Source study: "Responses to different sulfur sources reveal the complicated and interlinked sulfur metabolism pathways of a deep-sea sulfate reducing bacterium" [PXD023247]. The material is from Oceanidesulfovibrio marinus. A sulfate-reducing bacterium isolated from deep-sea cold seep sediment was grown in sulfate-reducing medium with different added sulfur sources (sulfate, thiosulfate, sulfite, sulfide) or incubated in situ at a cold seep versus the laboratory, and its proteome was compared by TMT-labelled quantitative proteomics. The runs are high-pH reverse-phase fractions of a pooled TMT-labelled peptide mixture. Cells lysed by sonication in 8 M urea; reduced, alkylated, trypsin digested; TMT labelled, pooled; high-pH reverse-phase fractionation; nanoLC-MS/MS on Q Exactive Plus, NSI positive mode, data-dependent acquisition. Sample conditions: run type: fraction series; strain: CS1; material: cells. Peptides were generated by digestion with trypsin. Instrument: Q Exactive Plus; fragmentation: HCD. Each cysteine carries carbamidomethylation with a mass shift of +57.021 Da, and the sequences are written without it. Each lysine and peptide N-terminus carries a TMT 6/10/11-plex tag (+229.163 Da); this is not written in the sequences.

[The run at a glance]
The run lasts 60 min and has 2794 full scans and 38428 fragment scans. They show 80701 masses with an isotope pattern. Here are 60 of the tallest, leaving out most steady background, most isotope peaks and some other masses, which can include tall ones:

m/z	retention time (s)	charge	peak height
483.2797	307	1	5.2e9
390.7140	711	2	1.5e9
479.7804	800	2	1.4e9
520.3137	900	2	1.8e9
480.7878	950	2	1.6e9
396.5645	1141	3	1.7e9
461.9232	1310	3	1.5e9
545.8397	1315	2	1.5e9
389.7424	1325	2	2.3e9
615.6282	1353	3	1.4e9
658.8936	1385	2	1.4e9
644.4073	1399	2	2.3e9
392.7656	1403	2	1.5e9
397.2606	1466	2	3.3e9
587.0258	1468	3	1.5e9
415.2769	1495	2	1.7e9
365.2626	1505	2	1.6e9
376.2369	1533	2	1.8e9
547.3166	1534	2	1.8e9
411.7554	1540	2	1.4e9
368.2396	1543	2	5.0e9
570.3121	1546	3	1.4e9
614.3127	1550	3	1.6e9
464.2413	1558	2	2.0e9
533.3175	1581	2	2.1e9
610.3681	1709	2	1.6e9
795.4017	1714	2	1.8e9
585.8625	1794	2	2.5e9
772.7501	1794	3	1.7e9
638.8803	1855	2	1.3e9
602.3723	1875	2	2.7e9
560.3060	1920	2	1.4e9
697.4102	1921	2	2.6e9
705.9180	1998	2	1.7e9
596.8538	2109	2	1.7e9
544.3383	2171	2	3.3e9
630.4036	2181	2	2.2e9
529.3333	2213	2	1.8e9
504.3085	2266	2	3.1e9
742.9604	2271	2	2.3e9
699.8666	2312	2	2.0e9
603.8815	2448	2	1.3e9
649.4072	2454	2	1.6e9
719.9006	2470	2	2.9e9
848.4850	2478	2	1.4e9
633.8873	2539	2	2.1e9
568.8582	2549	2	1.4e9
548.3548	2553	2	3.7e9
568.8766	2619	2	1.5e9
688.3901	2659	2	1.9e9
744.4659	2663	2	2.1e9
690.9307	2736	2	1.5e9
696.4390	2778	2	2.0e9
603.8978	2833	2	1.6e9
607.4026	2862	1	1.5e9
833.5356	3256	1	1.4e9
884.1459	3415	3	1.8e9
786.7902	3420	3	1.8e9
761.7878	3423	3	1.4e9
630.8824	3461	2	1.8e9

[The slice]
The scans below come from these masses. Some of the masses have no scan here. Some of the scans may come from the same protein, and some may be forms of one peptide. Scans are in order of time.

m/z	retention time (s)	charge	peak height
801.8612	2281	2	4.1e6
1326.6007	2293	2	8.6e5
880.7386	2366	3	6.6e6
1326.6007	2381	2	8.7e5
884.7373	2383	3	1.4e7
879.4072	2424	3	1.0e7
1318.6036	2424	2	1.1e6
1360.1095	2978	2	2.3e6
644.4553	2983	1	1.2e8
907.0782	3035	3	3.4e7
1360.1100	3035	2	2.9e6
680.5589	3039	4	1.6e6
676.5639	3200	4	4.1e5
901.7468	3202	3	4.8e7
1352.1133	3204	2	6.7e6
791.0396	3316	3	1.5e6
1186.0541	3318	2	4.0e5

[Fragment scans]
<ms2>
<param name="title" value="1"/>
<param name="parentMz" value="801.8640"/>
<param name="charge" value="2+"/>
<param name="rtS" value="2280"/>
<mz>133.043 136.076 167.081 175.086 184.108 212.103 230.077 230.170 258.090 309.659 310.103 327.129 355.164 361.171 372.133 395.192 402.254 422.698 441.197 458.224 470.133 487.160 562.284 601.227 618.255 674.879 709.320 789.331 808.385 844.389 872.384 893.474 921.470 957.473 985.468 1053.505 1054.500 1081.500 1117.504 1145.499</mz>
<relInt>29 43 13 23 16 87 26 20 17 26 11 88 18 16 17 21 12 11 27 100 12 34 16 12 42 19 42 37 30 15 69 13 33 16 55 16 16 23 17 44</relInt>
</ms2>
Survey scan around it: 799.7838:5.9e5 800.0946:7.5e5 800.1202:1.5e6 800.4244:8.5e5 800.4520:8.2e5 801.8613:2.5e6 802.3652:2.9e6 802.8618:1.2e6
Peak labels:
361.171,y3
458.224,y4
618.255,y5
402.254,b2
562.284,b3
709.320,b4
872.384,b5
985.468,b6
1145.499,b7
441.197,y4-NH3
601.227,y5-NH3
808.385,b5-CH4SO
921.470,b6-CH4SO
1081.500,b7-CH4SO
844.389,a5
957.473,a6
1117.504,a7
184.108,internal-PN-CO
212.103,internal-PN
230.077,internal-ND
258.090,internal-CP
327.129,internal-PND
372.133,internal-CPN
487.160,internal-CPND
133.043,C(cam) immonium
136.076,Y immonium
230.170,cleaved tag
Rank 1: TACM(ox)YICPNDL
Conf.: confident, 99%
Alternatives: none
Protein: Adenylyl-sulfate reductase subunit beta (aprB, A0A6P1ZM66)

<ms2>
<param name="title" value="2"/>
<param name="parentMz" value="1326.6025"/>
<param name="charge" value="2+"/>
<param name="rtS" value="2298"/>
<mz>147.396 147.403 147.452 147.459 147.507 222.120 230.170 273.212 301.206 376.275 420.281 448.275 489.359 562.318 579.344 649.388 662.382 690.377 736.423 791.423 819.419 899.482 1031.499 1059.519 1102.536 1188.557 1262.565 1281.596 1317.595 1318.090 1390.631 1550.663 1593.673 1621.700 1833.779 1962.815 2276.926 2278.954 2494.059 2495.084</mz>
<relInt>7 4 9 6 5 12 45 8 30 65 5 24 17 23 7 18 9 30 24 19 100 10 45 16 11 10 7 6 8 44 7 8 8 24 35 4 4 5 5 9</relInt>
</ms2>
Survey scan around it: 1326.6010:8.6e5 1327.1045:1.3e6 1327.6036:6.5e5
Peak labels:
376.275,y1
489.359,y2
649.388,y3
736.423,y4
899.482,y5
1059.519,y6
1188.557,y7
1390.631,y8
1550.663,y9
1621.700,y10
1833.779,y12
1962.815,y13
301.206,b1
448.275,b2
562.318,b3
690.377,b4
819.419,b5
1031.499,b7
1102.536,b8
1262.565,b9
1593.673,b11
2276.926,b16
273.212,a1
420.281,a2
662.382,a4
791.423,a5
1317.595,precursor-H2O(2+)
1318.090,precursor-NH3(2+)
230.170,cleaved tag
Rank 1: AFNQEPDACW(ox)ECYSCIK
Conf.: fairly confident, 90%
Alternatives: none
Protein: Adenylyl-sulfate reductase subunit beta (aprB, A0A6P1ZM66)

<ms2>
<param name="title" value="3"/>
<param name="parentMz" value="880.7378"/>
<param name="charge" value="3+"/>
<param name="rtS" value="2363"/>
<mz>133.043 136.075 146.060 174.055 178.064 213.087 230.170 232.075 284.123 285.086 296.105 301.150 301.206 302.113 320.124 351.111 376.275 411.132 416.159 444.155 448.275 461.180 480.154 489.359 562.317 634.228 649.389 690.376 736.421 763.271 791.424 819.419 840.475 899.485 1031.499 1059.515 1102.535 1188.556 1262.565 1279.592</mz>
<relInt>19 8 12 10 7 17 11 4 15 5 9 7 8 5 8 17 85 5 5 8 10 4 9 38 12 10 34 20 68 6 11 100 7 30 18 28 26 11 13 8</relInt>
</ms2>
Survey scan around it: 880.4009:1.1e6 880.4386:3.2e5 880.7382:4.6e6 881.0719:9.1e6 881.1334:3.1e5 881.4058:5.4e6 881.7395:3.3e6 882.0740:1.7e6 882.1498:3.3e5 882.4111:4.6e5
Against scan 2, this peptide measures about 12.00 Da lighter. Shared peaks include that scan's b9, y1, y2, y3, y4, y5, y6 and y7.
Peak labels:
376.275,y1
489.359,y2
649.389,y3
736.421,y4
899.485,y5
1059.515,y6
1188.556,y7
301.206,b1
448.275,b2
562.317,b3
690.376,b4
819.419,b5
1031.499,b7
1102.535,b8
1262.565,b9
791.424,a5
213.087,internal-PD
232.075,internal-AC
284.123,internal-PDA
302.113,internal-W(kyn)E-H2O
320.124,internal-W(kyn)E
351.111,internal-CW(kyn)
411.132,internal-CYS
444.155,internal-PDAC
480.154,internal-CW(kyn)E
634.228,internal-PDACW(kyn)
763.271,internal-PDACW(kyn)E
133.043,C(cam) immonium
136.075,Y immonium
230.170,cleaved tag
Rank 1: AFNQEPDACW(kyn)ECYSCIK
Conf.: fairly confident, 90%
Alternatives: none
Protein: Adenylyl-sulfate reductase subunit beta (aprB, A0A6P1ZM66)

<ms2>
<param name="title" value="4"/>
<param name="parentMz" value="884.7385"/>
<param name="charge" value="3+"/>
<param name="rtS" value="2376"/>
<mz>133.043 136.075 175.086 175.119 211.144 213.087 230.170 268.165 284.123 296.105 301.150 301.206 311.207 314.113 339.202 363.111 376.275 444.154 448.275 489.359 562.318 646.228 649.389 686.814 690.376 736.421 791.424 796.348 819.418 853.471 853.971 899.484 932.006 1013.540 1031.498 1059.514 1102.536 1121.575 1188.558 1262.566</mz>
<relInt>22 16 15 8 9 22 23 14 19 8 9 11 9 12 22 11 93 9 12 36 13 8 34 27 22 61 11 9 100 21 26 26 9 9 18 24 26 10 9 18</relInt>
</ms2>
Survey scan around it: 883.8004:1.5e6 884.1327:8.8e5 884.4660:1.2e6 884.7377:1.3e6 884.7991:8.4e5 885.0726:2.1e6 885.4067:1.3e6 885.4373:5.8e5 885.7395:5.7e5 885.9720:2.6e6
The same neutral mass as scan 2, at another charge. Shared peaks include that scan's b9, y1, y2, y3, y4, y5, y6 and y7.
Peak labels:
376.275,y1
489.359,y2
649.389,y3
736.421,y4
899.484,y5
1059.514,y6
1188.558,y7
301.206,b1
448.275,b2
562.318,b3
690.376,b4
819.418,b5
1031.498,b7
1102.536,b8
1262.566,b9
686.814,y8-H2O(2+)
791.424,a5
213.087,internal-PD
284.123,internal-PDA
363.111,internal-CW(ox)
444.154,internal-PDAC
646.228,internal-PDACW(ox)
133.043,C(cam) immonium
136.075,Y immonium
230.170,cleaved tag
Rank 1: AFNQEPDACW(ox)ECYSCIK
Conf.: fairly confident, 90%
Alternatives: none
Protein: Adenylyl-sulfate reductase subunit beta (aprB, A0A6P1ZM66)

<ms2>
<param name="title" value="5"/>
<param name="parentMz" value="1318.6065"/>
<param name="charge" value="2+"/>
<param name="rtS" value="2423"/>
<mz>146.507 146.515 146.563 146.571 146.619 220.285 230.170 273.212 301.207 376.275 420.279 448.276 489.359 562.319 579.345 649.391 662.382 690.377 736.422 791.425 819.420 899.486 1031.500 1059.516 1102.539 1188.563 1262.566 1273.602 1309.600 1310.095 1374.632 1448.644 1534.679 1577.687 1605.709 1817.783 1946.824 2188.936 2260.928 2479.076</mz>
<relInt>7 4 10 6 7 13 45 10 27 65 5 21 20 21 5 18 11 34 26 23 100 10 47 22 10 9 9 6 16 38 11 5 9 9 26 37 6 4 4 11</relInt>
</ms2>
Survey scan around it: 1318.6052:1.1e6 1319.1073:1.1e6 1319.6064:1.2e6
Compared with scan 3, this peptide measures about 3.99 Da lighter. The peaks in common include that scan's b9, y1, y2, y3, y4, y5, y6 and y7.
Peak labels:
376.275,y1
489.359,y2
649.391,y3
736.422,y4
899.486,y5
1059.516,y6
1188.563,y7
1374.632,y8
1534.679,y9
1605.709,y10
1817.783,y12
1946.824,y13
2188.936,y15
301.207,b1
448.276,b2
562.319,b3
690.377,b4
819.420,b5
1031.500,b7
1102.539,b8
1262.566,b9
1448.644,b10
1577.687,b11
2260.928,b16
273.212,a1
420.279,a2
662.382,a4
791.425,a5
1309.600,precursor-H2O(2+)
1310.095,precursor-NH3(2+)
230.170,cleaved tag
Rank 1: AFNQEPDACWECYSCIK
Conf.: confident, 99%
Alternatives: none
Protein: Adenylyl-sulfate reductase subunit beta (aprB, A0A6P1ZM66)

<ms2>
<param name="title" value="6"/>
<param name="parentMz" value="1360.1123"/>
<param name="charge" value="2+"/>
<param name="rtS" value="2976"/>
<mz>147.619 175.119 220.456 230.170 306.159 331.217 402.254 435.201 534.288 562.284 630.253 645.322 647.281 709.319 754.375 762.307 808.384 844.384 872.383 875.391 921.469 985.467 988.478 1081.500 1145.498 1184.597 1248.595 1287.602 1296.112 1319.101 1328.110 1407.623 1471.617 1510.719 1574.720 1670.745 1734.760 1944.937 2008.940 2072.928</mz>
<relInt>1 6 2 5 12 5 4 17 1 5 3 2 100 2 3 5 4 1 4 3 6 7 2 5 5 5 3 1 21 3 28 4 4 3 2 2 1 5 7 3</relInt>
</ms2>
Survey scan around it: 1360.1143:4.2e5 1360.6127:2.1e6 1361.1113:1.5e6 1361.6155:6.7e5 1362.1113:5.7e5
Compared with scan 1, the neutral mass is about 1116.50 Da heavier. Recurring here: scan 1's b2, b3, b4, b5, b6 and b7. Shifted by that mass: that scan's y4 to 1574.720 (y13 here), y5 to 1734.760 (y14 here).
Peak labels:
175.119,y1
306.159,y2
435.201,y3
647.281,y5
762.307,y6
875.391,y7
988.478,y8
1248.595,y10
1574.720,y13
1734.760,y14
331.217,b1
402.254,b2
562.284,b3
709.319,b4
872.383,b5
985.467,b6
1145.498,b7
1471.617,b10
2072.928,b15
630.253,y5-NH3
1184.597,y10-CH4SO
1510.719,y13-CH4SO
1670.745,y14-CH4SO
645.322,b4-CH4SO
808.384,b5-CH4SO
921.469,b6-CH4SO
1081.500,b7-CH4SO
1407.623,b10-CH4SO
2008.940,b15-CH4SO
534.288,a3
844.384,a5
1328.110,precursor-CH4SO(2+)
230.170,cleaved tag
Rank 1: TACM(ox)YICPNDLM(ox)ILDPDEMR
Conf.: confident, 99%
Alternatives: none
Protein: Adenylyl-sulfate reductase subunit beta (aprB, A0A6P1ZM66)

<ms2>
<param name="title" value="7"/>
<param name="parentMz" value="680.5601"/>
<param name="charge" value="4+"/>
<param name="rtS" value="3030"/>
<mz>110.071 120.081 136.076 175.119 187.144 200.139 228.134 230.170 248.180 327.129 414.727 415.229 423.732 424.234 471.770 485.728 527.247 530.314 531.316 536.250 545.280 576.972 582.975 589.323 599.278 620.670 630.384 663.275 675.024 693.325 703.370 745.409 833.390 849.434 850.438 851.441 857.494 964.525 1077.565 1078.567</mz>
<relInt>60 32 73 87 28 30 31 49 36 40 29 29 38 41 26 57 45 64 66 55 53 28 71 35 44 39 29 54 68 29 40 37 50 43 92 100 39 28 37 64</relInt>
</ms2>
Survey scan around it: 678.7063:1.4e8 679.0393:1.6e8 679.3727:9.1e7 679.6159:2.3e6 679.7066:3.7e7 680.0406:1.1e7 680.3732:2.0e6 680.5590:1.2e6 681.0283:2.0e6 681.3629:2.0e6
Peak labels:
175.119,y1
663.275,y5
693.325,b4
599.278,y5-CH4SO
136.076,Y immonium
230.170,cleaved tag
Rank 1: TACMYICPNDLM(ox)ILDPDEM(ox)R
Conf.: tentative, 55%
Alternatives: none
Protein: Adenylyl-sulfate reductase subunit beta (aprB, A0A6P1ZM66), if the peptide is right

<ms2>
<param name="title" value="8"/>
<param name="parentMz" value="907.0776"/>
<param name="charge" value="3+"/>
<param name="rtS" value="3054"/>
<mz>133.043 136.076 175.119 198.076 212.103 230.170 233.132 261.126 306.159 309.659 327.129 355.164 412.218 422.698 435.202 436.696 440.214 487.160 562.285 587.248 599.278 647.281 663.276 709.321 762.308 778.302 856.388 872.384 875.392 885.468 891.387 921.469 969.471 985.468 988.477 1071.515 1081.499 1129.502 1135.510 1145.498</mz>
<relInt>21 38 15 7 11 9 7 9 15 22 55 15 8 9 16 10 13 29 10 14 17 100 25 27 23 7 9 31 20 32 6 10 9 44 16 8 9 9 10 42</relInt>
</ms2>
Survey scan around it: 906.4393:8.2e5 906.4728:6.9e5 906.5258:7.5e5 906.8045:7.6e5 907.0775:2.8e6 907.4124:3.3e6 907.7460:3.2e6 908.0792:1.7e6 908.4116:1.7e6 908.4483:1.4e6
Same neutral mass as scan 6, in a different charge state. Shared peaks include scan 6's b7, y1, y2, y3, y5, y6, y7 and y8.
Peak labels:
175.119,y1
306.159,y2
435.202,y3
647.281,y5
762.308,y6
875.392,y7
988.477,y8
1135.510,y9
562.285,b3
709.321,b4
872.384,b5
985.468,b6
1145.498,b7
1071.515,y9-CH4SO
921.469,b6-CH4SO
1081.499,b7-CH4SO
212.103,internal-PN
233.132,internal-LM(ox)-CO
261.126,internal-LM(ox)
327.129,internal-PND
440.214,internal-PNDL
487.160,internal-CPND
587.248,internal-PNDLM(ox)
133.043,C(cam) immonium
136.076,Y immonium
230.170,cleaved tag
Rank 1: TACM(ox)YICPNDLM(ox)ILDPDEMR
Conf.: confident, 99%
Alternatives: none
Protein: Adenylyl-sulfate reductase subunit beta (aprB, A0A6P1ZM66)

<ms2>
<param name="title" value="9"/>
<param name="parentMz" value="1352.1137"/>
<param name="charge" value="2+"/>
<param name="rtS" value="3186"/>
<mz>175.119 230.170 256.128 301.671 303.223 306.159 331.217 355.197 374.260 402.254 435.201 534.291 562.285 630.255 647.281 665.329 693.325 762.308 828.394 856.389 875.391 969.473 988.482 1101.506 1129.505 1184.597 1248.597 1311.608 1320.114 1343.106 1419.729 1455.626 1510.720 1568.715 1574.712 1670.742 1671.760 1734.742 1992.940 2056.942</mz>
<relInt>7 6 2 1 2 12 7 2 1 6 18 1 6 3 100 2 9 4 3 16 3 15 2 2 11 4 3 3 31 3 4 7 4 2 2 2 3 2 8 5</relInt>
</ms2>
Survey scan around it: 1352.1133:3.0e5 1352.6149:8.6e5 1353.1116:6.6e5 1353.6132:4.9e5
Against scan 6, the neutral mass is about 16.00 Da lighter. Shared peaks include that scan's y3, y5, y6, y7, y8, y10, y13 and y14. Moved by the same mass: scan 6's b4 to 693.325, b5 to 856.389, b6 to 969.473, b7 to 1129.505, b10 to 1455.626.
Peak labels:
175.119,y1
306.159,y2
435.201,y3
647.281,y5
762.308,y6
875.391,y7
988.482,y8
1248.597,y10
1574.712,y13
1734.742,y14
331.217,b1
402.254,b2
562.285,b3
693.325,b4
856.389,b5
969.473,b6
1129.505,b7
1455.626,b10
1568.715,b11
2056.942,b15
630.255,y5-NH3
1184.597,y10-CH4SO
1510.720,y13-CH4SO
1670.742,y14-CH4SO
1992.940,b15-CH4SO
303.223,a1
374.260,a2
534.291,a3
665.329,a4
828.394,a5
1101.506,a7
1320.114,precursor-CH4SO(2+)
1343.106,precursor-H2O(2+)
230.170,cleaved tag
Rank 1: TACMYICPNDLM(ox)ILDPDEMR
Conf.: confident, 99%
Alternatives: none
Protein: Adenylyl-sulfate reductase subunit beta (aprB, A0A6P1ZM66)

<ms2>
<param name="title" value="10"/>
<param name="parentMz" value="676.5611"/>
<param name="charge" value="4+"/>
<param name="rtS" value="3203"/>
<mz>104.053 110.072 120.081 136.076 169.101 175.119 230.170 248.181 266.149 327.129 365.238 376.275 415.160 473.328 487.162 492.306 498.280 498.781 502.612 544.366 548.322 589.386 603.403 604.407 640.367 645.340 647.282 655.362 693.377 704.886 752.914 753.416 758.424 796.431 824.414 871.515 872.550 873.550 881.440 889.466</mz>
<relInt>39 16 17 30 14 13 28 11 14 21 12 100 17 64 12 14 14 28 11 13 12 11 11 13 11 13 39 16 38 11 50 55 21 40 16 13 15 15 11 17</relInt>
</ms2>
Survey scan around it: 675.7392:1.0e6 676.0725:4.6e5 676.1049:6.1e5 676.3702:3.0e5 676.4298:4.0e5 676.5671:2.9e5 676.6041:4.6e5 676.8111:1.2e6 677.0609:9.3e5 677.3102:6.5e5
Peak labels:
175.119,y1
647.282,y5
104.053,M immonium
136.076,Y immonium
230.170,cleaved tag
Rank 1: TACM(ox)YICPNDLMILDPDEMR
Conf.: tentative, 40%
Alternatives: TACMYICPNDLM(ox)ILDPDEMR - doubtful, 20%
The doubt is over which residue is modified.
Protein: Adenylyl-sulfate reductase subunit beta (aprB, A0A6P1ZM66), if the peptide is right

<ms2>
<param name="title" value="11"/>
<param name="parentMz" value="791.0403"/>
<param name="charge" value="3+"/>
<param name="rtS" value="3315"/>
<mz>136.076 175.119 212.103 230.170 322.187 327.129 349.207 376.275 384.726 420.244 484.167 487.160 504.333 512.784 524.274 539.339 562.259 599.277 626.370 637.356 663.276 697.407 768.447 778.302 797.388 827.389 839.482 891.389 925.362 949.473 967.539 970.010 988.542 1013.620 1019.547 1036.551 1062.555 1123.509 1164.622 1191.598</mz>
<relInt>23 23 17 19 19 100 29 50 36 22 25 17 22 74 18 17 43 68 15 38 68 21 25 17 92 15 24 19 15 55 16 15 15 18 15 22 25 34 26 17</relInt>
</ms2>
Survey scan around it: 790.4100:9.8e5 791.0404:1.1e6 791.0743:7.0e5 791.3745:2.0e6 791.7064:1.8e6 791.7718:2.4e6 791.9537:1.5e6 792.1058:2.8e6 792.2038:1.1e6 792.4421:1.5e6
Relative to scan 9, the neutral mass is about 332.11 Da lighter. Recurring here: scan 9's y1. Shifted by that mass: scan 9's b5 to 524.274 (b2 here), b6 to 637.356 (b3 here), b7 to 797.388 (b4 here), b10 to 1123.509 (b7 here).
Peak labels:
175.119,y1
663.276,y5
778.302,y6
891.389,y7
524.274,b2
637.356,b3
797.388,b4
1123.509,b7
599.277,y5-CH4SO
827.389,y7-CH4SO
327.129,internal-PND
487.160,internal-CPND
136.076,Y immonium
230.170,cleaved tag
Rank 1: MYICPNDLMILDPDEM(ox)R
Conf.: confident, 98%
Alternatives: none
Protein: Adenylyl-sulfate reductase subunit beta (aprB, A0A6P1ZM66)

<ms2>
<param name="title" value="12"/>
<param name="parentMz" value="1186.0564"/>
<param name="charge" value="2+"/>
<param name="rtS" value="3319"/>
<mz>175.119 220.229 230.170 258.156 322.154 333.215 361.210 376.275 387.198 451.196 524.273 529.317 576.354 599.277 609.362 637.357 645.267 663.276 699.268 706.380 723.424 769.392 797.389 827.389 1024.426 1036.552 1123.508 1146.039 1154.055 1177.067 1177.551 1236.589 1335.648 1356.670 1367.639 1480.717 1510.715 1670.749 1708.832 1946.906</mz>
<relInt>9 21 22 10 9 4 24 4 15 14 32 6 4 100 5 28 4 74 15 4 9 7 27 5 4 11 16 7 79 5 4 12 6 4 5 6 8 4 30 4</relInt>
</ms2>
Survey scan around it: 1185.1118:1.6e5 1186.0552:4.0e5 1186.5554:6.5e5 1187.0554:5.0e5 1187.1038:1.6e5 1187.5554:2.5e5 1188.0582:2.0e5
The same neutral mass as scan 11, in a different charge state and at about the same time. Shared peaks include scan 11's b2, b3, b4, b7, y1 and y5.
Peak labels:
175.119,y1
322.154,y2
451.196,y3
663.276,y5
361.210,b1
524.273,b2
637.357,b3
797.389,b4
1123.508,b7
1236.589,b8
1367.639,b9
1480.717,b10
1708.832,b12
258.156,y2-CH4SO
387.198,y3-CH4SO
599.277,y5-CH4SO
645.267,y5-H2O
827.389,y7-CH4SO
1510.715,y13-CH4SO
1670.749,y14-CH4SO
1946.906,y16-CH4SO
333.215,a1
609.362,a3
769.392,a4
1154.055,precursor-CH4SO(2+)
230.170,cleaved tag
Rank 1: MYICPNDLMILDPDEM(ox)R
Conf.: confident, 99%
Alternatives: none
Protein: Adenylyl-sulfate reductase subunit beta (aprB, A0A6P1ZM66)

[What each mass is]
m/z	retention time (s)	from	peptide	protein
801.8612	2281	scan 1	TACM(ox)YICPNDL	aprB
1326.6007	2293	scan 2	AFNQEPDACW(ox)ECYSCIK	aprB
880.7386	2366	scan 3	AFNQEPDACW(kyn)ECYSCIK	aprB
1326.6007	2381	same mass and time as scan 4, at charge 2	AFNQEPDACW(ox)ECYSCIK	aprB
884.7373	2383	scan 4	AFNQEPDACW(ox)ECYSCIK	aprB
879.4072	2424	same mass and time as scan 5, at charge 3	AFNQEPDACWECYSCIK	aprB
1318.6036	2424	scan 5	AFNQEPDACWECYSCIK	aprB
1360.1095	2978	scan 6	TACM(ox)YICPNDLM(ox)ILDPDEMR	aprB
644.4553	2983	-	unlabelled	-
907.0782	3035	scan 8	TACM(ox)YICPNDLM(ox)ILDPDEMR	aprB
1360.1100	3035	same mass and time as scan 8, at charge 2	TACM(ox)YICPNDLM(ox)ILDPDEMR	aprB
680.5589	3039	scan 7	TACMYICPNDLM(ox)ILDPDEM(ox)R (uncertain)	aprB, if the peptide is right
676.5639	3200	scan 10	TACM(ox)YICPNDLMILDPDEMR (only a guess)	aprB, if the peptide is right
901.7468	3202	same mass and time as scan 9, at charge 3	TACMYICPNDLM(ox)ILDPDEMR	aprB
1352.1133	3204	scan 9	TACMYICPNDLM(ox)ILDPDEMR	aprB
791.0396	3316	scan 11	MYICPNDLMILDPDEM(ox)R	aprB
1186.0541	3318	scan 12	MYICPNDLMILDPDEM(ox)R	aprB

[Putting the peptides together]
- Scans 1, 2, 3, 4, 5, 6, 8, 9, 11 and 12: 4 peptides of Adenylyl-sulfate reductase subunit beta (aprB, A0A6P1ZM66). These scans cover residues 19-55 of its 167 residues. Scans 7 and 10 may belong here too.